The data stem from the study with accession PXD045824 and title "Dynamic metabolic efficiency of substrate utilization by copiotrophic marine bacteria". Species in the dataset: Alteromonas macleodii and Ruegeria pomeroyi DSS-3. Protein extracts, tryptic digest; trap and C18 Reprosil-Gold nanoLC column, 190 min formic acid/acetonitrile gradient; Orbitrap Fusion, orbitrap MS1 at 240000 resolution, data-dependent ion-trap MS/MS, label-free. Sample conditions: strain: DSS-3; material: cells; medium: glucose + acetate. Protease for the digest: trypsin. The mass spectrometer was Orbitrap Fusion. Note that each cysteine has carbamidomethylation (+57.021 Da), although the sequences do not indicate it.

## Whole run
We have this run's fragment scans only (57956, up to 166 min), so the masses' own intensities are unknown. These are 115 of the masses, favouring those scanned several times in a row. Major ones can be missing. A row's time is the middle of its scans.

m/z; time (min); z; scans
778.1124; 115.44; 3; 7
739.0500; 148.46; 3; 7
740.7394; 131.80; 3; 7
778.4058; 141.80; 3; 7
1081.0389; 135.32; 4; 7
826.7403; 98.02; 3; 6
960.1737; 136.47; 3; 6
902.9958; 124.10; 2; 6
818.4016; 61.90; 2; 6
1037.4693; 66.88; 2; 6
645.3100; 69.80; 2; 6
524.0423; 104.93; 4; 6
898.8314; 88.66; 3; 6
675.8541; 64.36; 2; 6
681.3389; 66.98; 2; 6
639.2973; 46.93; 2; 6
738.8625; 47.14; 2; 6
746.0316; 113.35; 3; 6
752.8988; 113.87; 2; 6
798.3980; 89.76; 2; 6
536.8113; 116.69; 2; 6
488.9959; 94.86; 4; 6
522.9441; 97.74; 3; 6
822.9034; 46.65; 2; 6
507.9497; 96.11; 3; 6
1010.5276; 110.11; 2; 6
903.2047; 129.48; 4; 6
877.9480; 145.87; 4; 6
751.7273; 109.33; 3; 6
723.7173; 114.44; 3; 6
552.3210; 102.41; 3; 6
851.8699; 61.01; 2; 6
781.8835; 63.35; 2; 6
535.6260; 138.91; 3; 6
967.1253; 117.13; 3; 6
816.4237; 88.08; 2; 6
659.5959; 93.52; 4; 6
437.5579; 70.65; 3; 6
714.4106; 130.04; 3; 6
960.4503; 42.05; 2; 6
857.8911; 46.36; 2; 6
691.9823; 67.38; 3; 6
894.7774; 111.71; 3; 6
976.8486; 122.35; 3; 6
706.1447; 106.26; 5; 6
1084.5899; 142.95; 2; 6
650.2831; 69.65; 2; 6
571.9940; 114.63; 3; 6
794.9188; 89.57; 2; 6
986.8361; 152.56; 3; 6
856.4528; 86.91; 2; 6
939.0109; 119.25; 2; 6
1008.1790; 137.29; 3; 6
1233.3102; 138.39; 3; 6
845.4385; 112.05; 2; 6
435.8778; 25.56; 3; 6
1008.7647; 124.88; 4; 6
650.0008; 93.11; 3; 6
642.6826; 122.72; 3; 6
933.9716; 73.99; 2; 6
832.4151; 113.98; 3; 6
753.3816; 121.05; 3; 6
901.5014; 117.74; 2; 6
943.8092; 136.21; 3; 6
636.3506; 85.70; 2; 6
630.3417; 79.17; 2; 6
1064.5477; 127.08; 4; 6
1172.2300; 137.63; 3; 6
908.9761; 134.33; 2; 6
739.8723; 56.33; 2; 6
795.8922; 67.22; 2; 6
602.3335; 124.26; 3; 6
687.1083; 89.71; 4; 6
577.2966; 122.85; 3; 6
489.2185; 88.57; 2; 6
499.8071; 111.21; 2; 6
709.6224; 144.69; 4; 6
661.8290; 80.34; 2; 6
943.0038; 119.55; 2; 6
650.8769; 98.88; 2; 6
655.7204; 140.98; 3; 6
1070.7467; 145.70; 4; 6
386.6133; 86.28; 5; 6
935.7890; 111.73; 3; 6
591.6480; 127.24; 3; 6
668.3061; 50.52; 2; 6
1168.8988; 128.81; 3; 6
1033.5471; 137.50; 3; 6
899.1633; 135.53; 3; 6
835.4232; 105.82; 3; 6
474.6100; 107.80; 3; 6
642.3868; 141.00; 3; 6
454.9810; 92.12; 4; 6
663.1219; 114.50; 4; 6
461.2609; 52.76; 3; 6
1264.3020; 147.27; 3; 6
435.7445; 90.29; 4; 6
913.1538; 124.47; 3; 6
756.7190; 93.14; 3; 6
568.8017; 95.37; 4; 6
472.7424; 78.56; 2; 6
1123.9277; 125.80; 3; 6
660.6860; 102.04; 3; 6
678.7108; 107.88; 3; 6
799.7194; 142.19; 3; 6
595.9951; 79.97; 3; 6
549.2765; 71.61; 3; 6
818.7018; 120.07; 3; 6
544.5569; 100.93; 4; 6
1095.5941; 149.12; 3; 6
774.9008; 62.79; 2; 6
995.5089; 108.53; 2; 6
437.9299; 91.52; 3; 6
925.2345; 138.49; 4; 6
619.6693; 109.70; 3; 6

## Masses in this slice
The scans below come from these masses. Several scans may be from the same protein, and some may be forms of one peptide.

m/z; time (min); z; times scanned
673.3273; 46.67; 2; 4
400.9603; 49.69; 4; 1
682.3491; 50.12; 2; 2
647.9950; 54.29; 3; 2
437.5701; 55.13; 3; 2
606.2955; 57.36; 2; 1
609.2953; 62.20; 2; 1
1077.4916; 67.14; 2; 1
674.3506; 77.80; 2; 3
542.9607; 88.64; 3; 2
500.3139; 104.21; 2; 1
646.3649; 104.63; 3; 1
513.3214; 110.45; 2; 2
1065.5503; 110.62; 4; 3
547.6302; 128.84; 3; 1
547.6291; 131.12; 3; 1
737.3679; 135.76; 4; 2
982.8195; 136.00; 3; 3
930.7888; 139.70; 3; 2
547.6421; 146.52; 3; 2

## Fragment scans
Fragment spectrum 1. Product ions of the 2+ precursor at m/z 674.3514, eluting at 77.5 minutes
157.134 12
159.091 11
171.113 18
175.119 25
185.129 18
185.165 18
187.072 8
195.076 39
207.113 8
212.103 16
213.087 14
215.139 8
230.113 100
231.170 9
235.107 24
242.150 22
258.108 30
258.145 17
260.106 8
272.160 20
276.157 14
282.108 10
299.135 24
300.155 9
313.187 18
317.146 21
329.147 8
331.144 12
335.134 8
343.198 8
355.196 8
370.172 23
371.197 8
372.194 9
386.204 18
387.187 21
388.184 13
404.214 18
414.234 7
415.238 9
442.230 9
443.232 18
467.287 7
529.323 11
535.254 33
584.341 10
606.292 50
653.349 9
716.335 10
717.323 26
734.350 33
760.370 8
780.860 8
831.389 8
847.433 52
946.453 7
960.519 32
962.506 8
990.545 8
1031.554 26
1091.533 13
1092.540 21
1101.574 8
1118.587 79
Peak annotations: 276.157 -> y2 +EK; 404.214 -> y3 +Q; 535.254 -> y4 +M; 606.292 -> y5 +A; 734.350 -> y6 +Q; 847.433 -> y7 +L; 960.519 -> y8 +L; 1031.554 -> y9 +A; 1118.587 -> y10 +S; 230.113 -> b2 +TQ; 317.146 -> b3 +S; 388.184 -> b4 +A; 258.145 -> y2-18; 386.204 -> y3-18; 387.187 -> y3-17; 716.335 -> y6-18; 717.323 -> y6-17; 212.103 -> b2-18; 213.087 -> b2-17; 299.135 -> b3-18; 370.172 -> b4-18; 157.134 -> int AL-28; 185.129 -> int AL; 242.150 -> int LQ; 258.108 -> int QE; 260.106 -> int MQ; 272.160 -> int SAL; 313.187 -> int LQA; 331.144 -> int QAM
First choice: TQSALLQAMQEK
ID confidence: firm
Source protein: ATPase, MoxR family (SPO0139, Q5LWU6)

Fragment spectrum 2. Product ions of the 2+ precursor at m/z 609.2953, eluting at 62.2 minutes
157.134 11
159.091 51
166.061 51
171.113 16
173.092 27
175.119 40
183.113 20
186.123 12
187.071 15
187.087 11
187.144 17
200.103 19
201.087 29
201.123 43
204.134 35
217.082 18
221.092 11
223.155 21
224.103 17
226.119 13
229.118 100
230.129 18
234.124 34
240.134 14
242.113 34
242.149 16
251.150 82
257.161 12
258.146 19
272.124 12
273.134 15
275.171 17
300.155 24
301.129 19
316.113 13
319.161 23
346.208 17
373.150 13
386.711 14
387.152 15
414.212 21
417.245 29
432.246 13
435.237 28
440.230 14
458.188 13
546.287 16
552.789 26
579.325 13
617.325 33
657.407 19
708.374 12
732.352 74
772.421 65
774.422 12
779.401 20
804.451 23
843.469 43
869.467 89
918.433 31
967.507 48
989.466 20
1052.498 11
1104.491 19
Peak annotations: 275.171 -> y2 +QK; 346.208 -> y3 +A; 417.245 -> y4 +A; 546.287 -> y5 +E; 617.325 -> y6 +A; 732.352 -> y7 +D; 918.433 -> y8 +W; 989.466 -> y9 +A; 1104.491 -> y10 +D; 229.118 -> b2 +LD; 300.155 -> b3 +A; 257.161 -> y2-18; 258.146 -> y2-17; 201.123 -> a2; 272.124 -> int AEA; 316.113 -> int DAE; 373.150 -> int DAW; 387.152 -> int DAEA; 159.091 -> imm. W
First choice: LDAWDAEAAQK
ID confidence: firm
Source protein: Hydantoinase/oxoprolinase family protein (KBY27_20580, A0A9Q3ZP68)

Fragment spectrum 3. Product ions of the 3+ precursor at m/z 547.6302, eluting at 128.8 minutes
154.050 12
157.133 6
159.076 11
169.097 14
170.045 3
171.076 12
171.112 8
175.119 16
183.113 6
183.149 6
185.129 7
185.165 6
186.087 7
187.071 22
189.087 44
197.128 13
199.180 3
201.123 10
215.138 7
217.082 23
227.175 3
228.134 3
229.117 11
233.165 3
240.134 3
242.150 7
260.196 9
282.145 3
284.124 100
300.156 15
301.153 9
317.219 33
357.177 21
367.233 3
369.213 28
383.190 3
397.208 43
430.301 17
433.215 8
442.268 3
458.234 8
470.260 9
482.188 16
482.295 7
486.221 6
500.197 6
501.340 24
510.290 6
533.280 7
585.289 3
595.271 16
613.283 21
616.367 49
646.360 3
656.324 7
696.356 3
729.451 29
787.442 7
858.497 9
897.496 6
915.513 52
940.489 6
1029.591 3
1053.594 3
Peak annotations: 260.196 -> y2 +IK; 317.219 -> y3 +G; 430.301 -> y4 +L; 501.340 -> y5 +A; 616.367 -> y6 +D; 729.451 -> y7 +I; 858.497 -> y8 +E; 915.513 -> y9 +G; 217.082 -> b2 +SE; 500.197 -> b5 +PAD; 613.283 -> b6 +L; 897.496 -> y9-18; 482.188 -> b5-18; 595.271 -> b6-18; 189.087 -> a2; 585.289 -> a6; 157.133 -> int AL-28; 159.076 -> int AD-28; 169.097 -> int PA; 171.112 -> int IG; 185.129 -> int AL; 187.071 -> int AD; 199.180 -> int LI-28; 201.123 -> int DL-28; 227.175 -> int LI; 229.117 -> int DL; 242.150 -> int ALG; 284.124 -> int PAD; 300.156 -> int ADL; 357.177 -> int DALG; 397.208 -> int PADL; 510.290 -> int PADLI
First choice: SEPADLIGEIDALGIK
ID confidence: tentative
Runners-up: SEPADLLGEIDALGIK [tentative]
The I/L forms fit the peaks equally well.
Source protein: ATPase, MoxR family (SPO0139, Q5LWU6)

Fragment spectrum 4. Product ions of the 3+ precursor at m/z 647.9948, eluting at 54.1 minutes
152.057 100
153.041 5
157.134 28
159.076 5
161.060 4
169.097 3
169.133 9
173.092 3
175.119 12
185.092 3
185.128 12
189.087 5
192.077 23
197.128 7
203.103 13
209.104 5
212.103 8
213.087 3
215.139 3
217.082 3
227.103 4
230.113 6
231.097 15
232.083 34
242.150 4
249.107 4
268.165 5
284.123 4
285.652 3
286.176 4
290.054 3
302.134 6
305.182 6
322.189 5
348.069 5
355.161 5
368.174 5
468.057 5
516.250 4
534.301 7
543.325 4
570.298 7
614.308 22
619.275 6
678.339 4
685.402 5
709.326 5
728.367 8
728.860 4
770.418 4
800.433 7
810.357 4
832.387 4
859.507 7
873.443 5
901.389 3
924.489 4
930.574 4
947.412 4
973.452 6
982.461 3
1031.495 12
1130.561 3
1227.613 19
Peak annotations: 305.182 -> y3 +SAK; 770.418 -> y7; 1031.495 -> y9 +TC; 516.250 -> y9^2+; 1130.561 -> y10 +V; 1227.613 -> y11 +P; 614.308 -> y11^2+; 678.339 -> y13^2+ +GA; 728.860 -> y14^2+ +T; 185.128 -> b2 +AI; 286.176 -> b3 +T; 268.165 -> b3-18; 157.134 -> a2; 212.103 -> int ATG-18; 230.113 -> int ATG; 284.123 -> int TEA-18; 302.134 -> int TEA
First choice: AITEATGAPVTCSHQLSAK
ID confidence: firm
Source protein: Hydantoinase/oxoprolinase family protein (KBY27_20580, A0A9Q3ZP68)

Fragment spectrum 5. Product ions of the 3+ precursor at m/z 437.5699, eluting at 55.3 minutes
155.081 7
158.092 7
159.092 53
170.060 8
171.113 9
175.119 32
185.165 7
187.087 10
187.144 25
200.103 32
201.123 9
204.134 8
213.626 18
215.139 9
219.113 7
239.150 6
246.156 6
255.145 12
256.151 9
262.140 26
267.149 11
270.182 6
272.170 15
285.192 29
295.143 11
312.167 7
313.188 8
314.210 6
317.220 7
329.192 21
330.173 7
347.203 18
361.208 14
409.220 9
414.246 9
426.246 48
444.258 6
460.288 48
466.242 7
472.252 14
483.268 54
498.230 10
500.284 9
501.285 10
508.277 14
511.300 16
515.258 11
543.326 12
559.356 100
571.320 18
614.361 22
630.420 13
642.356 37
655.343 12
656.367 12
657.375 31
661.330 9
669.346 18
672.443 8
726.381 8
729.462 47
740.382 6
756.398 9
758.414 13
Peak annotations: 175.119 -> y1 +R; 272.170 -> y2 +P; 329.192 -> y3 +G; 426.246 -> y4 +P; 213.626 -> y4^2+; 483.268 -> y5 +G; 669.346 -> y6 +W; 740.382 -> y7 +A; 472.252 -> b4; 571.320 -> b5 +V; 642.356 -> b6 +A; 158.092 -> y1-17; 255.145 -> y2-17; 312.167 -> y3-17; 409.220 -> y4-17; 466.242 -> y5-17; 239.150 -> b2-17; 444.258 -> a4; 543.326 -> a5; 614.361 -> a6; 159.092 -> imm. W
First choice: VRDTVAWGPGPR
ID confidence: firm
Source protein: ATPase, MoxR family (SPO0139, Q5LWU6)

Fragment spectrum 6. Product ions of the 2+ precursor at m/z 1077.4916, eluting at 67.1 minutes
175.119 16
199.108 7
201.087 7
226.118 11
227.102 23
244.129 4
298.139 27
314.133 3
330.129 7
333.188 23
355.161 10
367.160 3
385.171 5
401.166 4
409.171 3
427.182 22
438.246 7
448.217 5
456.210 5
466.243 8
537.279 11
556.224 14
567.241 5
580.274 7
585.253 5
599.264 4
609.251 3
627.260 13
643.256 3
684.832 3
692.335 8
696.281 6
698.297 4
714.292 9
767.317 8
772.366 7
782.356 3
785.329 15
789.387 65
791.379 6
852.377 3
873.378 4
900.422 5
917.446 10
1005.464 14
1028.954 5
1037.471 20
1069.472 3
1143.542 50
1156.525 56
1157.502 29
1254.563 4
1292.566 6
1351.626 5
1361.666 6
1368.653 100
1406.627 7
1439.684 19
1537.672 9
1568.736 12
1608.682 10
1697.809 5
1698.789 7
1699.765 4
Peak annotations: 175.119 -> y1 +R; 333.188 -> y3 +AS; 448.217 -> y4 +D; 692.335 -> y6 +PF; 789.387 -> y7 +P; 917.446 -> y8 +Q; 1143.542 -> y10 +PE; 1368.653 -> y12 +PQ; 684.832 -> y12^2+; 1439.684 -> y13 +A; 1568.736 -> y14 +E; 385.171 -> b4; 456.210 -> b5 +A; 585.253 -> b6 +E; 714.292 -> b7 +E; 785.329 -> b8 +A; 772.366 -> y7-17; 900.422 -> y8-17; 1254.563 -> y11-17; 1351.626 -> y12-17; 367.160 -> b4-18; 567.241 -> b6-18; 696.281 -> b7-18; 767.317 -> b8-18; 199.108 -> int PE-28; 201.087 -> int EA; 226.118 -> int PQ; 227.102 -> int PE; 298.139 -> int PEA; 314.133 -> int SPE; 330.129 -> int EAE; 355.161 -> int QPE; 401.166 -> int AEEA; 427.182 -> int PEAE; 556.224 -> int PEAEE; 580.274 -> int PQPEQ; 627.260 -> int PEAEEA
First choice: ASPEAEEAPQPEQPPFDASR selected as M+1
ID confidence: good
Source protein: DNA polymerase I (polA, Q5LLS7)

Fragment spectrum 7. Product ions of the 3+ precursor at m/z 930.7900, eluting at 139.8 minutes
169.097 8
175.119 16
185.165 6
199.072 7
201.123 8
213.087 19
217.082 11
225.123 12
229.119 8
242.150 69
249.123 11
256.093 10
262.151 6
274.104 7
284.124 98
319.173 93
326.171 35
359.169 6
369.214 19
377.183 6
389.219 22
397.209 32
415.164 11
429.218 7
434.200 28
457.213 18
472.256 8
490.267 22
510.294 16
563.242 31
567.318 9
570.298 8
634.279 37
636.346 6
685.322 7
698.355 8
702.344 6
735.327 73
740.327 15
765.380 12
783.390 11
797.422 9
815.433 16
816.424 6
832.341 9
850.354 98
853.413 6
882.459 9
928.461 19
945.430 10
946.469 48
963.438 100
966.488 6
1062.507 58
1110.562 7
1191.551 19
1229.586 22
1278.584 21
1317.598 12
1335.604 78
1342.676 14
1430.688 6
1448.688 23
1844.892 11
Peak annotations: 175.119 -> y1 +R; 262.151 -> y2 +S; 319.173 -> y3 +G; 434.200 -> y4 +D; 563.242 -> y5 +E; 634.279 -> y6 +A; 735.327 -> y7 +T; 850.354 -> y8 +D; 963.438 -> y9 +L; 1062.507 -> y10 +V; 1191.551 -> y11 +E; 1278.584 -> y12 +S; 1335.604 -> y13 +G; 1448.688 -> y14 +L; 1844.892 -> y18; 242.150 -> b2 +IQ; 389.219 -> b3 +F; 490.267 -> b4 +T; 702.344 -> b6 +PD; 815.433 -> b7 +L; 946.469 -> b8 +M; 1229.586 -> b11 +PAD; 1342.676 -> b12 +I; 832.341 -> y8-18; 945.430 -> y9-18; 1317.598 -> y13-18; 1430.688 -> y14-18; 225.123 -> b2-17; 472.256 -> b4-18; 570.298 -> b5-17; 685.322 -> b6-17; 797.422 -> b7-18; 928.461 -> b8-18; 169.097 -> int PA; 199.072 -> int SE-18; 201.123 -> int DL-28; 213.087 -> int PD; 217.082 -> int SE; 229.119 -> int DL; 249.123 -> int FT; 256.093 -> int GSE-18; 274.104 -> int GSE; 284.124 -> int PAD; 326.171 -> int PDL; 359.169 -> int QFT-18; 377.183 -> int QFT; 397.209 -> int PADI; 415.164 -> int MPAD; 457.213 -> int PDLM; 510.294 -> int PADIL; 567.318 -> int PADILG
First choice: IQFTPDLMPADILGSEVLDTAEDGSR
ID confidence: firm
Source protein: ATPase, MoxR family (SPO0139, Q5LWU6)

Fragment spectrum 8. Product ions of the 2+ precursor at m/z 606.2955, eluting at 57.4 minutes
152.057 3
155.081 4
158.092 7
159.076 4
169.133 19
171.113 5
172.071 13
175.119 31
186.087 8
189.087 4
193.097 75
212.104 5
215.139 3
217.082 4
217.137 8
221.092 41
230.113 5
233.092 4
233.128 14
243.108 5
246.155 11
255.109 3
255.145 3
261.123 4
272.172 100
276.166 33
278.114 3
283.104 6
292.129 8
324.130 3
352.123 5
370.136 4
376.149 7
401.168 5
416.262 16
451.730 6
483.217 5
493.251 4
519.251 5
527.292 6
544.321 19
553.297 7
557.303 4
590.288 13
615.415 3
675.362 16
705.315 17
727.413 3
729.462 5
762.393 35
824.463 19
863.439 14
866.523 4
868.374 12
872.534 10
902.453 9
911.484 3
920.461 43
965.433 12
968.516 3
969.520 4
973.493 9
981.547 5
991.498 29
Peak annotations: 175.119 -> y1 +R; 246.155 -> y2 +A; 416.262 -> y4 +GI; 544.321 -> y5 +Q; 675.362 -> y6 +M; 762.393 -> y7 +S; 863.439 -> y8 +T; 920.461 -> y9 +G; 991.498 -> y10 +A; 221.092 -> b2 +GY; 292.129 -> b3 +A; 158.092 -> y1-17; 527.292 -> y5-17; 902.453 -> y9-18; 451.730 -> y9-18^2+; 973.493 -> y10-18; 193.097 -> a2; 159.076 -> int GT; 171.113 -> int GI; 186.087 -> int QG; 189.087 -> int TS; 212.104 -> int AGT-18; 230.113 -> int AGT
First choice: GYAGTSMQGIAR
ID confidence: firm
Source protein: Transcriptional regulator, TetR family (SPO3406, Q5LN06)
Likely interfering peptide: LMPYDAGADTR, charge 2, m/z 605.28; its peaks: 276.166 -> y2; 519.251 -> y5; 590.288 -> y6; 705.315 -> y7; 868.374 -> y8; 965.433 -> y9

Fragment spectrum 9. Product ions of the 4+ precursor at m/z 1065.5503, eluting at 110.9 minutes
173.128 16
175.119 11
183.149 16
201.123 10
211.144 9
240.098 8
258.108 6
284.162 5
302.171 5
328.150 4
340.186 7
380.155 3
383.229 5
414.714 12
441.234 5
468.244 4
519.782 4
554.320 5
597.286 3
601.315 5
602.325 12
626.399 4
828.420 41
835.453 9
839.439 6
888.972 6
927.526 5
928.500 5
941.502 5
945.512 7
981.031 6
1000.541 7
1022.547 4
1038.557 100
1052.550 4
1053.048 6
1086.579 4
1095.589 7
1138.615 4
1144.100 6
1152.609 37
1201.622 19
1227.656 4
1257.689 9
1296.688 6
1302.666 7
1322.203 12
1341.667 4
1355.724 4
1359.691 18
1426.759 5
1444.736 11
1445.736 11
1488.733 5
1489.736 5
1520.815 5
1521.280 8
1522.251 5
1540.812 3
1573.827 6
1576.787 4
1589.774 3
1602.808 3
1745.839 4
Peak annotations: 175.119 -> y1 +R; 602.325 -> y5; 828.420 -> y7 +PE; 414.714 -> y7^2+; 941.502 -> y8 +L; 1038.557 -> y9 +P; 519.782 -> y9^2+; 1201.622 -> y10 +Y; 601.315 -> y10^2+; 1302.666 -> y11 +T; 1359.691 -> y12 +G; 1488.733 -> y13 +E; 1745.839 -> y15 +EQ; 201.123 -> b2 +TV; 302.171 -> b3 +T; 1138.615 -> b11; 1296.688 -> b13 +GT; 1540.812 -> b15 +PF; 839.439 -> b16^2+ +H; 888.972 -> b17^2+ +V; 945.512 -> b18^2+ +L; 981.031 -> b19^2+ +A; 1095.589 -> b21^2+ +TQ; 1152.609 -> b22^2+ +N; 1322.203 -> b25^2+ +PIE; 284.162 -> b3-18; 383.229 -> b4-18; 1022.547 -> b20-18^2+; 1086.579 -> b21-18^2+; 1144.100 -> b22-17^2+; 1521.280 -> b29-17^2+; 1602.808 -> b30-17^2+; 173.128 -> a2; 183.149 -> int PL-28; 211.144 -> int PL; 240.098 -> int EQ-18; 258.108 -> int EQ; 340.186 -> int PIE; 468.244 -> int PIEQ; 597.286 -> int PIEQE; 1489.736 -> y13 iso1
First choice: TVTVAGENRPLGTPFHVLATQNPIEQEGTYPLPEAQLDR
ID confidence: firm
Source protein: ATPase, MoxR family (SPO0139, Q5LWU6)

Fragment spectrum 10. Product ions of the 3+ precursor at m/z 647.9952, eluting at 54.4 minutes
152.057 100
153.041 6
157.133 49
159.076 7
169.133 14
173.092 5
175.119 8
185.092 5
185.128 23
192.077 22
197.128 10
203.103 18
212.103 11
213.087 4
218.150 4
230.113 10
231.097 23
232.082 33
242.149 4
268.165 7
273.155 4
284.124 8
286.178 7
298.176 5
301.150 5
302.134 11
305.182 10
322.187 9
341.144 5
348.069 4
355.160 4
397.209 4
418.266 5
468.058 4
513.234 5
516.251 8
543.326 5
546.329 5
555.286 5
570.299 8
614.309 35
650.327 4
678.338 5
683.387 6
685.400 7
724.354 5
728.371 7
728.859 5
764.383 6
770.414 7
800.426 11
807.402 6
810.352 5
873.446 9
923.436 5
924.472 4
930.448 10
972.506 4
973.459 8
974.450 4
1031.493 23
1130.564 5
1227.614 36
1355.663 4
The same precursor as scan 4 and at about the same time. Recurring here: that scan's y7, y9, y9^2+, y10, y11, y11^2+, y13^2+ and y14^2+.
Peak annotations: 218.150 -> y2 +AK; 305.182 -> y3 +S; 418.266 -> y4 +L; 546.329 -> y5 +Q; 683.387 -> y6 +H; 770.414 -> y7 +S; 930.448 -> y8 +C; 1031.493 -> y9 +T; 516.251 -> y9^2+; 1130.564 -> y10 +V; 1227.614 -> y11 +P; 614.309 -> y11^2+; 1355.663 -> y13 +GA; 678.338 -> y13^2+; 728.859 -> y14^2+ +T; 764.383 -> y15^2+ +A; 185.128 -> b2 +AI; 286.178 -> b3 +T; 268.165 -> b3-18; 397.209 -> b4-18; 157.133 -> a2; 212.103 -> int ATG-18; 230.113 -> int ATG; 284.124 -> int TEA-18; 298.176 -> int PVT; 301.150 -> int ATGA; 302.134 -> int TEA
First choice: AITEATGAPVTCSHQLSAK
ID confidence: firm
Source protein: Hydantoinase/oxoprolinase family protein (KBY27_20580, A0A9Q3ZP68)

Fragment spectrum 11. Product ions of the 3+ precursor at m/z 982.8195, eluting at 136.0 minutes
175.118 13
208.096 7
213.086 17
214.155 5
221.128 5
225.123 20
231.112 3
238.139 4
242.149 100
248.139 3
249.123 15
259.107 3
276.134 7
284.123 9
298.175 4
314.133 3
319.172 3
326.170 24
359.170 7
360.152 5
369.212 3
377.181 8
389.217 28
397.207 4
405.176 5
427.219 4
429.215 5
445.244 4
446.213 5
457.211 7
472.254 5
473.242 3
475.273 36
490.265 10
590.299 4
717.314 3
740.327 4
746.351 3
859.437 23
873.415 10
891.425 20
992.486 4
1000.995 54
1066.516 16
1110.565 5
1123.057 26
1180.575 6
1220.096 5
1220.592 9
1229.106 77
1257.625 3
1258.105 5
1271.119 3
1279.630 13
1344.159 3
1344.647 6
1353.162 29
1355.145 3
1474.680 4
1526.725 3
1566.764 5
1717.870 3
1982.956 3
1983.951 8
Compared with scan 7, this peptide measures about 156.09 Da heavier. Shared peaks include that scan's b2, b3, b4 and y1. Shifted by that mass: that scan's y3 to 475.273 (y4 here), y4 to 590.299 (y5 here), y7 to 891.425 (y8 here).
Peak annotations: 175.118 -> y1 +R; 475.273 -> y4 +GSR; 238.139 -> y4^2+; 590.299 -> y5 +D; 891.425 -> y8 +TAE; 446.213 -> y8^2+; 746.351 -> y14^2+; 1717.870 -> y16 +IL; 859.437 -> y16^2+; 1000.995 -> y19^2+ +PAD; 1066.516 -> y20^2+ +M; 1123.057 -> y21^2+ +L; 1180.575 -> y22^2+ +D; 1229.106 -> y23^2+ +P; 1279.630 -> y24^2+ +T; 1353.162 -> y25^2+ +F; 242.149 -> b2 +IQ; 389.217 -> b3 +F; 490.265 -> b4 +T; 873.415 -> y8-18; 1474.680 -> y14-17; 1982.956 -> y19-18; 1983.951 -> y19-17; 992.486 -> y19-17^2+; 1220.096 -> y23-18^2+; 1220.592 -> y23-17^2+; 1344.159 -> y25-18^2+; 1344.647 -> y25-17^2+; 225.123 -> b2-17; 472.254 -> b4-18; 473.242 -> b4-17; 214.155 -> a2; 213.086 -> int PD; 221.128 -> int FT-28; 231.112 -> int FT-18; 248.139 -> int QF-28; 249.123 -> int FT; 276.134 -> int QF; 284.123 -> int PAD; 314.133 -> int TPD; 326.170 -> int PDL; 359.170 -> int QFT-18; 377.181 -> int QFT; 397.207 -> int PADI; 427.219 -> int TPDL; 457.211 -> int PDLM
First choice: IQFTPDLMPADILGSEVLDTAEDGSRR
ID confidence: firm
Source protein: ATPase, MoxR family (SPO0139, Q5LWU6)

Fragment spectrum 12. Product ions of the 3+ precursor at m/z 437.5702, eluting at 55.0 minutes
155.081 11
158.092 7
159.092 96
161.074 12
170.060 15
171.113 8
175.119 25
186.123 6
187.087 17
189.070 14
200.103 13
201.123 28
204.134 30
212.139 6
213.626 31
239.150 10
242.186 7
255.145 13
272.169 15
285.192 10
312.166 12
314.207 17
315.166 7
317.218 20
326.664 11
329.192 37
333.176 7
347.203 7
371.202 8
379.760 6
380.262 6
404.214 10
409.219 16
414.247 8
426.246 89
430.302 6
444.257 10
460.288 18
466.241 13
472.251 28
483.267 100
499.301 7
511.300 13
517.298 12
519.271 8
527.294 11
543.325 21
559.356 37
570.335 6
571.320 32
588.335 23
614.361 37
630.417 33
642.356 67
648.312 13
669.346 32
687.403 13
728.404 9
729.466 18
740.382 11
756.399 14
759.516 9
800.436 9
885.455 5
Same precursor as scan 5 and at about the same time. Shared peaks include that scan's y1, y2, y3, y4, y4^2+, y5, y6 and y7.
Peak annotations: 175.119 -> y1 +R; 272.169 -> y2 +P; 329.192 -> y3 +G; 426.246 -> y4 +P; 213.626 -> y4^2+; 483.267 -> y5 +G; 669.346 -> y6 +W; 740.382 -> y7 +A; 371.202 -> b3 +VRD; 472.251 -> b4 +T; 571.320 -> b5 +V; 642.356 -> b6 +A; 885.455 -> b8 +WG; 158.092 -> y1-17; 255.145 -> y2-17; 312.166 -> y3-17; 409.219 -> y4-17; 466.241 -> y5-17; 326.664 -> y6-17^2+; 239.150 -> b2-17; 444.257 -> a4; 543.325 -> a5; 614.361 -> a6; 155.081 -> int GP; 171.113 -> int VA; 201.123 -> int TV; 159.092 -> imm. W
First choice: VRDTVAWGPGPR
ID confidence: firm
Source protein: ATPase, MoxR family (SPO0139, Q5LWU6)

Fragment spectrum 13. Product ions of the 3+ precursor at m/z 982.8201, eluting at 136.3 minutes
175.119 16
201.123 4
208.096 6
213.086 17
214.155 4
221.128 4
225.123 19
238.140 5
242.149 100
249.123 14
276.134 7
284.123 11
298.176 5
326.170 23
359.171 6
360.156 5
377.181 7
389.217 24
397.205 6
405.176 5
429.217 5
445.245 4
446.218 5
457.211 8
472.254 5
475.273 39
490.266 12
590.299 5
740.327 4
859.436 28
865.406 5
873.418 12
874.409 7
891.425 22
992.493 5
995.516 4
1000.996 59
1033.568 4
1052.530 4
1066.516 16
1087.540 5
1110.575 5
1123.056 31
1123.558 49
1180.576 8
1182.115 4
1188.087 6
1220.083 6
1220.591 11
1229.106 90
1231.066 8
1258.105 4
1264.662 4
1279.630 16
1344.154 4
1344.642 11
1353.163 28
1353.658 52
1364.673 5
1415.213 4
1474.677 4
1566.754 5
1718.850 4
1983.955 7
The same precursor as scan 11 and at about the same time. The peaks in common include scan 11's y16^2+, y19^2+, y20^2+, y21^2+, y22^2+, y23^2+, y24^2+ and y25^2+.
Peak annotations: 175.119 -> y1 +R; 475.273 -> y4 +GSR; 238.140 -> y4^2+; 590.299 -> y5 +D; 891.425 -> y8 +TAE; 446.218 -> y8^2+; 859.436 -> y16^2+; 1000.996 -> y19^2+ +PAD; 1066.516 -> y20^2+ +M; 1123.056 -> y21^2+ +L; 1180.576 -> y22^2+ +D; 1229.106 -> y23^2+ +P; 1279.630 -> y24^2+ +T; 1353.163 -> y25^2+ +F; 242.149 -> b2 +IQ; 389.217 -> b3 +F; 490.266 -> b4 +T; 873.418 -> y8-18; 1474.677 -> y14-17; 1983.955 -> y19-17; 1220.083 -> y23-18^2+; 1220.591 -> y23-17^2+; 1344.154 -> y25-18^2+; 1344.642 -> y25-17^2+; 225.123 -> b2-17; 472.254 -> b4-18; 214.155 -> a2; 213.086 -> int PD; 221.128 -> int FT-28; 249.123 -> int FT; 276.134 -> int QF; 284.123 -> int PAD; 326.170 -> int PDL; 359.171 -> int QFT-18; 360.156 -> int DLM; 377.181 -> int QFT; 397.205 -> int PADI; 457.211 -> int PDLM; 1123.558 -> y21^2+ iso1; 1353.658 -> y25^2+ iso1
First choice: IQFTPDLMPADILGSEVLDTAEDGSRR
ID confidence: good
Source protein: ATPase, MoxR family (SPO0139, Q5LWU6)

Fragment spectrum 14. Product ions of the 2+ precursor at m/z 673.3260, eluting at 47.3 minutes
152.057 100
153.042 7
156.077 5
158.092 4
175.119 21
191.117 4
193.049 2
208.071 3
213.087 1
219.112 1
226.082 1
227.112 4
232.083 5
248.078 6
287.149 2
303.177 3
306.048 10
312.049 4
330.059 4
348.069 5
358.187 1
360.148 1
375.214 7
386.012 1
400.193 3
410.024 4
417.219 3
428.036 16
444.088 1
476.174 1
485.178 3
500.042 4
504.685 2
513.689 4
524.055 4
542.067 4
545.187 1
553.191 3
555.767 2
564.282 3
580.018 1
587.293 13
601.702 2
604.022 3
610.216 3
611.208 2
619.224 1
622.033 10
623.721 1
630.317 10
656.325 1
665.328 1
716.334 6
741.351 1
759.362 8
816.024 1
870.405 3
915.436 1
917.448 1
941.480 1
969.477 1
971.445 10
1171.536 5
Peak annotations: 175.119 -> y1 +R; 630.317 -> y6; 759.362 -> y7 +E; 971.445 -> y9 +PD; 219.112 -> b2 +AF; 375.214 -> b3 +R; 587.293 -> b5 +PD; 716.334 -> b6 +E; 870.405 -> b8 +PG; 969.477 -> b9 +V; 1171.536 -> b11 +SD; 158.092 -> y1-17; 360.148 -> y3-17; 741.351 -> y7-18; 555.767 -> y10-17^2+; 358.187 -> b3-17; 191.117 -> a2; 941.480 -> a9
First choice: AFRPDEPGVSDR
ID confidence: firm
Source protein: ATPase, MoxR family (SPO0139, Q5LWU6)

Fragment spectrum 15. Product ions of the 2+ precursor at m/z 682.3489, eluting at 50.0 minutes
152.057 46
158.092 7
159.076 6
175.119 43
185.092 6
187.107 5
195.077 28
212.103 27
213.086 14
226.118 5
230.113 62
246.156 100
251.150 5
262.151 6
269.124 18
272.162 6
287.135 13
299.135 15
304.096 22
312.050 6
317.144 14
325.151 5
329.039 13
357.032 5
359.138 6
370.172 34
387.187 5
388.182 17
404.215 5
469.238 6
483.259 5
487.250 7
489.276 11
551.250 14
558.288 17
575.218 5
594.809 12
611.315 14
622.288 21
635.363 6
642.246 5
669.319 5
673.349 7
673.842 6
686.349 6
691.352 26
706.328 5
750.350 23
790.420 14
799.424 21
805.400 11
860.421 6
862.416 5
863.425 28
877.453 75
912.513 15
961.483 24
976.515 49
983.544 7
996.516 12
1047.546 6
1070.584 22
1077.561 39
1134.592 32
Compared with scan 1, the neutral mass is about 15.99 Da heavier. Recurring here: that scan's b2, b3, b4 and y3. Shifted by that mass: that scan's y4 to 551.250, y5 to 622.288, y6 to 750.350, y7 to 863.425, y8 to 976.515.
Peak annotations: 404.215 -> y3 +QEK; 551.250 -> y4 +M(ox); 622.288 -> y5 +A; 750.350 -> y6 +Q; 863.425 -> y7 +L; 976.515 -> y8 +L; 1047.546 -> y9 +A; 1134.592 -> y10 +S; 230.113 -> b2 +TQ; 317.144 -> b3 +S; 388.182 -> b4 +A; 387.187 -> y3-17; 487.250 -> y4-64; 558.288 -> y5-64; 686.349 -> y6-64; 912.513 -> y8-64; 1070.584 -> y10-64; 212.103 -> b2-18; 213.086 -> b2-17; 299.135 -> b3-18; 370.172 -> b4-18; 483.259 -> b5-18; 673.349 -> prec-18^2+; 673.842 -> prec-17^2+; 269.124 -> int QSA-18; 272.162 -> int SAL; 287.135 -> int QSA
First choice: TQSALLQAM(ox)QEK
ID confidence: firm
Source protein: ATPase, MoxR family (SPO0139, Q5LWU6)

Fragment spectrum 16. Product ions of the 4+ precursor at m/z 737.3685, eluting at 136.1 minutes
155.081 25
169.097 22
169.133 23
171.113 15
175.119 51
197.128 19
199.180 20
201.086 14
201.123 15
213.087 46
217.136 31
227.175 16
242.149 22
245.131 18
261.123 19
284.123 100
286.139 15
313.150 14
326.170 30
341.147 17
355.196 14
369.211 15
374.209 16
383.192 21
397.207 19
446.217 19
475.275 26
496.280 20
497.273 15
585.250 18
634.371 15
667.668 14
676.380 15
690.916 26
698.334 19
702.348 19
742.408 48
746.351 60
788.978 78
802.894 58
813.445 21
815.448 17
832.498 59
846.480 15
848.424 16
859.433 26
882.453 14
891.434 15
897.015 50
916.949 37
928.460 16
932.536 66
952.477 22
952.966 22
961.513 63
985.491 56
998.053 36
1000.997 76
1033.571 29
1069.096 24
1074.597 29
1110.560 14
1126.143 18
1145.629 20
The same neutral mass as scan 13, in a different charge state and at about the same time. Recurring here: scan 13's b2, y1, y4, y8, y8^2+, y16^2+ and y19^2+.
Peak annotations: 175.119 -> y1 +R; 475.275 -> y4 +GSR; 891.434 -> y8; 446.217 -> y8^2+; 746.351 -> y14^2+; 802.894 -> y15^2+ +L; 859.433 -> y16^2+ +I; 916.949 -> y17^2+ +D; 952.477 -> y18^2+ +A; 1000.997 -> y19^2+ +P; 667.668 -> y19^3+; 242.149 -> b2 +IQ; 702.348 -> b6; 928.460 -> b8-18; 284.123 -> int PAD; 326.170 -> int PDL; 397.207 -> int PADI
First choice: IQFTPDLMPADILGSEVLDTAEDGSRR
ID confidence: good
Source protein: ATPase, MoxR family (SPO0139, Q5LWU6)
Likely interfering peptide: MIETPYLLFLGDAPDQLAAK, charge 3, m/z 736.05; its peaks: 245.131 -> b2; 742.408 -> y7; 813.445 -> y8; 848.424 -> b7; 985.491 -> y10

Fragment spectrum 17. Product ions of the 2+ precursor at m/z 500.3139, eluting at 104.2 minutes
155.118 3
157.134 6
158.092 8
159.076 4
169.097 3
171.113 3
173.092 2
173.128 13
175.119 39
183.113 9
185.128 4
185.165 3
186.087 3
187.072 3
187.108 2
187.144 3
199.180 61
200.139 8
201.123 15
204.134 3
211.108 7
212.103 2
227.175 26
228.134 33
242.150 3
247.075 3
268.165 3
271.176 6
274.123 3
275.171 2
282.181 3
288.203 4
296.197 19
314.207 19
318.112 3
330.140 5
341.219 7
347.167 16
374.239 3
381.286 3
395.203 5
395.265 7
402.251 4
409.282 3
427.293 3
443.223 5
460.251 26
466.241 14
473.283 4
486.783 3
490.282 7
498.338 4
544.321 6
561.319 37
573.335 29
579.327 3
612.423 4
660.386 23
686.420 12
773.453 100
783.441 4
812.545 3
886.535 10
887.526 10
Peak annotations: 175.119 -> y1 +R; 347.167 -> y3 +GD; 460.251 -> y4 +L; 573.335 -> y5 +L; 686.420 -> y6 +L; 773.453 -> y7 +S; 886.535 -> y8 +L; 227.175 -> b2 +LL; 314.207 -> b3 +S; 427.293 -> b4 +L; 158.092 -> y1-17; 330.140 -> y3-17; 443.223 -> y4-17; 296.197 -> b3-18; 409.282 -> b4-18; 199.180 -> a2; 171.113 -> int LG; 173.128 -> int LS-28; 183.113 -> int LS-18; 201.123 -> int LS
First choice: LLSLLLGDR
ID confidence: firm
Source protein: Transcriptional regulator, TetR family (SPO3406, Q5LN06)
Likely interfering peptide: MDALSSMANIAGYR, charge 3, m/z 500.57; its peaks: 247.075 -> b2; 318.112 -> b3; 395.203 -> y3; 466.241 -> y4; 579.327 -> y5

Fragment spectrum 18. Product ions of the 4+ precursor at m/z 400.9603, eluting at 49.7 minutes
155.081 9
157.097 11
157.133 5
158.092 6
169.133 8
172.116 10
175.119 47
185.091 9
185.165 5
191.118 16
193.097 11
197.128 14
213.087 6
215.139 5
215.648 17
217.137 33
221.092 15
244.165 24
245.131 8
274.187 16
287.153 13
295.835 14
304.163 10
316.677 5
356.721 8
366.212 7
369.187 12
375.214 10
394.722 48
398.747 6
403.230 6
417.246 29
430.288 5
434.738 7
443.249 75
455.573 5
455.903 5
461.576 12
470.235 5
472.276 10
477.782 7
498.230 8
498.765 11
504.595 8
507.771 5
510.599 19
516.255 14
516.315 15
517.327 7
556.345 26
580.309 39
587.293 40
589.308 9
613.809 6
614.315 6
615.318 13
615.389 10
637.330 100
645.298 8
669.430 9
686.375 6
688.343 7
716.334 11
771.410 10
Relative to scan 14, this peptide measures about 255.17 Da heavier. Recurring here: that scan's b3, b5, b6 and y1.
Peak annotations: 175.119 -> y1 +R; 274.187 -> y2 +V; 430.288 -> y3 +R; 215.648 -> y3^2+; 316.677 -> y5^2+ +SD; 366.212 -> y6^2+ +V; 394.722 -> y7^2+ +G; 443.249 -> y8^2+ +P; 295.835 -> y8^3+; 507.771 -> y9^2+ +E; 613.809 -> y11^2+ +PD; 461.576 -> y12^3+ +R; 510.599 -> y13^3+ +F; 375.214 -> b3 +AFR; 587.293 -> b5 +PD; 716.334 -> b6 +E; 158.092 -> y1-17; 615.318 -> y5-17; 771.410 -> y7-17; 434.738 -> y8-17^2+; 498.765 -> y9-18^2+; 191.118 -> a2; 688.343 -> a6; 155.081 -> int PG; 157.097 -> int GV; 185.091 -> int PD-28; 213.087 -> int PD; 369.187 -> int RPD; 498.230 -> int RPDE; 516.255 -> int FRPD; 614.315 -> y11^2+ iso1
First choice: AFRPDEPGVSDRVR
ID confidence: firm
Source protein: ATPase, MoxR family (SPO0139, Q5LWU6)

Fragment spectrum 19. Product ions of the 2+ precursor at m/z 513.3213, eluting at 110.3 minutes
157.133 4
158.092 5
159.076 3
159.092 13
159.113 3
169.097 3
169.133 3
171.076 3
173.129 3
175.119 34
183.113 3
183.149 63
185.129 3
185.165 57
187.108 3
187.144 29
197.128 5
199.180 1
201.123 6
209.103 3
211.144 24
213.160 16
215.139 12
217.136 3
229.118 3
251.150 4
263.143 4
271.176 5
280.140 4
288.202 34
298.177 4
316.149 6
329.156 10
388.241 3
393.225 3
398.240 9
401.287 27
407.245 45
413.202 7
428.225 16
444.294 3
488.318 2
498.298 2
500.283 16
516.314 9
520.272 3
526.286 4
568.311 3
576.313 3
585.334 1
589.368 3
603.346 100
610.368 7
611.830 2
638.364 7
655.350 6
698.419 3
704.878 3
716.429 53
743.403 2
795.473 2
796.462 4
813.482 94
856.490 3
Peak annotations: 175.119 -> y1 +R; 288.202 -> y2 +L; 401.287 -> y3 +L; 516.314 -> y4 +D; 603.346 -> y5 +S; 716.429 -> y6 +L; 813.482 -> y7 +P; 407.245 -> y7^2+; 213.160 -> b2 +VL; 158.092 -> y1-17; 271.176 -> y2-17; 498.298 -> y4-18; 585.334 -> y5-18; 698.419 -> y6-18; 795.473 -> y7-18; 796.462 -> y7-17; 398.240 -> y7-18^2+; 185.165 -> a2; 173.129 -> int LS-28; 183.113 -> int LS-18; 183.149 -> int LP-28; 201.123 -> int LS; 211.144 -> int LP; 229.118 -> int DL; 298.177 -> int PLS; 316.149 -> int LSD; 413.202 -> int PLSD; 526.286 -> int PLSDL
First choice: VLPLSDLLR
ID confidence: firm
Source protein: Hydantoinase/oxoprolinase family protein (KBY27_20580, A0A9Q3ZP68)
Likely interfering peptide: RGDVPIVSALSTLAYDGRR, charge 4, m/z 512.28; its peaks: 329.156 -> b3; 388.241 -> y3; 428.225 -> b4; 638.364 -> b6

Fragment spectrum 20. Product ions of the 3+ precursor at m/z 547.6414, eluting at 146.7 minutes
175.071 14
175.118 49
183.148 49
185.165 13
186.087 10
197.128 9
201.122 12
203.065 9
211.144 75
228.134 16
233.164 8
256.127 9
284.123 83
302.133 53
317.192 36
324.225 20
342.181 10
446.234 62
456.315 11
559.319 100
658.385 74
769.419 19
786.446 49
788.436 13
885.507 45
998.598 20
Peak annotations: 175.118 -> y1 +R; 317.192 -> y3 +AA; 446.234 -> y4 +E; 559.319 -> y5 +L; 658.385 -> y6 +V; 786.446 -> y7 +Q; 885.507 -> y8 +V; 998.598 -> y9 +I; 203.065 -> b2 +DS; 302.133 -> b3 +V; 769.419 -> y7-17; 284.123 -> b3-18; 175.071 -> a2; 183.148 -> int PL-28; 211.144 -> int PL; 228.134 -> int VQ; 324.225 -> int PLI; 342.181 -> int MPL
First choice: DSVMPLIVQVLEAAR
ID confidence: firm
Source protein: Transcriptional regulator, TetR family (SPO3406, Q5LN06)

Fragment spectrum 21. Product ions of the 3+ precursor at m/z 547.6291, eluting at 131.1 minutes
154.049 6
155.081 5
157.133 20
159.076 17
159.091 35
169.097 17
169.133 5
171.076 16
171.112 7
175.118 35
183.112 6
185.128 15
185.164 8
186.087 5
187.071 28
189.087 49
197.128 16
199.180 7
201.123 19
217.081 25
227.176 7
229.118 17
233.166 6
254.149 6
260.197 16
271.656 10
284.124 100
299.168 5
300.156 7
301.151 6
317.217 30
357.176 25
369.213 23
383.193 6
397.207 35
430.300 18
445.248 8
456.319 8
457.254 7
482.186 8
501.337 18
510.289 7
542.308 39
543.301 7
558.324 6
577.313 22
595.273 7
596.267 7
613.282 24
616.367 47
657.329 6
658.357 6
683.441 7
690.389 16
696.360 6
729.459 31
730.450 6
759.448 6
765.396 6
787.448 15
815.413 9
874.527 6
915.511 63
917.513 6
Peak annotations: 260.197 -> y2 +IK; 317.217 -> y3 +G; 430.300 -> y4 +L; 501.337 -> y5 +A; 616.367 -> y6 +D; 729.459 -> y7 +I; 915.511 -> y9 +GE; 217.081 -> b2 +SE; 613.282 -> b6; 482.186 -> b5-18; 595.273 -> b6-18; 189.087 -> a2; 284.124 -> int PAD; 300.156 -> int ADL; 357.176 -> int DALG; 397.207 -> int PADL; 510.289 -> int PADLI
First choice: SEPADLIGEIDALGIK
ID confidence: tentative
Runners-up: SEPADLLGEIDALGIK [tentative]
The I/L forms fit the peaks equally well.
Source protein: ATPase, MoxR family (SPO0139, Q5LWU6)

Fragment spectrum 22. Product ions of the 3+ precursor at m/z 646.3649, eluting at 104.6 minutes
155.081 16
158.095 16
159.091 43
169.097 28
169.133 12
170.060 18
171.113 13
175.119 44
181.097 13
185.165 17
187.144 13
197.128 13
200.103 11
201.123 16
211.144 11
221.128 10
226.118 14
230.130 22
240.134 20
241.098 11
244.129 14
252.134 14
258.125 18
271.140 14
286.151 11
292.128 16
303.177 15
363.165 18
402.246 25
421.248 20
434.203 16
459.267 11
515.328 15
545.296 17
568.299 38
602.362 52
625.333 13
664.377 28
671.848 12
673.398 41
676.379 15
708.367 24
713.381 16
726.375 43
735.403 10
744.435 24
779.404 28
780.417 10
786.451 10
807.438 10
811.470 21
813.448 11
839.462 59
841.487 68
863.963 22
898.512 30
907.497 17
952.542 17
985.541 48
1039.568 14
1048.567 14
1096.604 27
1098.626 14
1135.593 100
Peak annotations: 175.119 -> y1 +R; 303.177 -> y3 +GA; 402.246 -> y4 +V; 515.328 -> y5 +I; 602.362 -> y6 +S; 673.398 -> y7 +A; 744.435 -> y8 +A; 841.487 -> y9 +P; 421.248 -> y9^2+; 898.512 -> y10 +G; 985.541 -> y11 +S; 1098.626 -> y12 +L; 286.151 -> b2 +ER; 625.333 -> b5 +PIE; 726.375 -> b6 +T; 839.462 -> b7 +I; 952.542 -> b8 +L; 1039.568 -> b9 +S; 1096.604 -> b10 +G; 240.134 -> b4-17^2+; 708.367 -> b6-18; 811.470 -> a7; 155.081 -> int GP; 169.097 -> int PA; 201.123 -> int LS; 211.144 -> int PI; 226.118 -> int GPA
First choice: ERPIETILSGPAASIVGAR
ID confidence: firm
Source protein: Hydantoinase/oxoprolinase family protein (KBY27_20580, A0A9Q3ZP68)

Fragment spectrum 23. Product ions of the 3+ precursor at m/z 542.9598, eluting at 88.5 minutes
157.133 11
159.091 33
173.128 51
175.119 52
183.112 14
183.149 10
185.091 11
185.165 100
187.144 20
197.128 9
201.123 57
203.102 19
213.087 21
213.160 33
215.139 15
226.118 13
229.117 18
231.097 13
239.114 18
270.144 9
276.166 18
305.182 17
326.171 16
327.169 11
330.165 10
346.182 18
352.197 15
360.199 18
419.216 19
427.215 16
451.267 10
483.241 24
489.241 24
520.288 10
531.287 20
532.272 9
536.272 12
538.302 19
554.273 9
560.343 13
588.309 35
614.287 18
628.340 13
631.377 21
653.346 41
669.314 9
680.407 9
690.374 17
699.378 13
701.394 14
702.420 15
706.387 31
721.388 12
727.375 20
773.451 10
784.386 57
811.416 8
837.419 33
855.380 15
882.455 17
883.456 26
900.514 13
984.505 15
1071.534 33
Peak annotations: 175.119 -> y1 +R; 346.182 -> y3 +GN; 483.241 -> y4 +H; 653.346 -> y6 +GL; 784.386 -> y7 +M; 883.456 -> y8 +V; 984.505 -> y9 +T; 1071.534 -> y10 +S; 536.272 -> y10^2+; 213.160 -> b2 +LV; 185.165 -> a2; 330.165 -> int VET
First choice: LVETLSTVMGLHGNR
ID confidence: firm
Source protein: ATPase, MoxR family (SPO0139, Q5LWU6)

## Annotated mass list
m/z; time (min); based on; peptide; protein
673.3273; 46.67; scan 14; AFRPDEPGVSDR; ATPase, MoxR family (Q5LWU6)
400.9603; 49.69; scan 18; AFRPDEPGVSDRVR; ATPase, MoxR family (Q5LWU6)
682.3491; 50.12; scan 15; TQSALLQAM(ox)QEK; ATPase, MoxR family (Q5LWU6)
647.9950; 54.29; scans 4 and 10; AITEATGAPVTCSHQLSAK; Hydantoinase/oxoprolinase family protein (A0A9Q3ZP68)
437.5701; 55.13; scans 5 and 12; VRDTVAWGPGPR; ATPase, MoxR family (Q5LWU6)
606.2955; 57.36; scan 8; GYAGTSMQGIAR; Transcriptional regulator, TetR family (Q5LN06)
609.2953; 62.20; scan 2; LDAWDAEAAQK; Hydantoinase/oxoprolinase family protein (A0A9Q3ZP68)
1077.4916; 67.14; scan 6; ASPEAEEAPQPEQPPFDASR selected as M+1; polA
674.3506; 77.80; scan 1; TQSALLQAMQEK; ATPase, MoxR family (Q5LWU6)
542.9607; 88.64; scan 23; LVETLSTVMGLHGNR; ATPase, MoxR family (Q5LWU6)
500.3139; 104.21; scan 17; LLSLLLGDR; Transcriptional regulator, TetR family (Q5LN06)
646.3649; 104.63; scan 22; ERPIETILSGPAASIVGAR; Hydantoinase/oxoprolinase family protein (A0A9Q3ZP68)
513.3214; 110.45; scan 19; VLPLSDLLR; Hydantoinase/oxoprolinase family protein (A0A9Q3ZP68)
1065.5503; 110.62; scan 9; TVTVAGENRPLGTPFHVLATQNPIEQEGTYPLPEAQLDR; ATPase, MoxR family (Q5LWU6)
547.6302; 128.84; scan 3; SEPADLIGEIDALGIK (I or L uncertain); ATPase, MoxR family (Q5LWU6)
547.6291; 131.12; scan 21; SEPADLIGEIDALGIK (I or L uncertain); ATPase, MoxR family (Q5LWU6)
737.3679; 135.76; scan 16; IQFTPDLMPADILGSEVLDTAEDGSRR; ATPase, MoxR family (Q5LWU6)
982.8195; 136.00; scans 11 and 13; IQFTPDLMPADILGSEVLDTAEDGSRR; ATPase, MoxR family (Q5LWU6)
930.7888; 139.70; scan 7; IQFTPDLMPADILGSEVLDTAEDGSR; ATPase, MoxR family (Q5LWU6)
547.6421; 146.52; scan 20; DSVMPLIVQVLEAAR; Transcriptional regulator, TetR family (Q5LN06)

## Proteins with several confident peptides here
- Scans 1, 3, 5, 7, 9, 11, 12, 13, 14, 15, 16, 18, 21 and 23: 9 peptides of ATPase, MoxR family (SPO0139, Q5LWU6). These scans cover residues 2-17, 62-103, 128-178 and 243-266 of its 335 residues.
- Scans 2, 4, 10, 19 and 22: 4 peptides of Hydantoinase/oxoprolinase family protein (KBY27_20580, A0A9Q3ZP68). These scans cover residues 163-181, 238-256, 395-403 and 437-447 of its 667 residues.
- Scans 8, 17 and 20: 3 peptides of Transcriptional regulator, TetR family (SPO3406, Q5LN06). These scans cover residues 25-36, 92-100 and 126-140 of its 198 residues.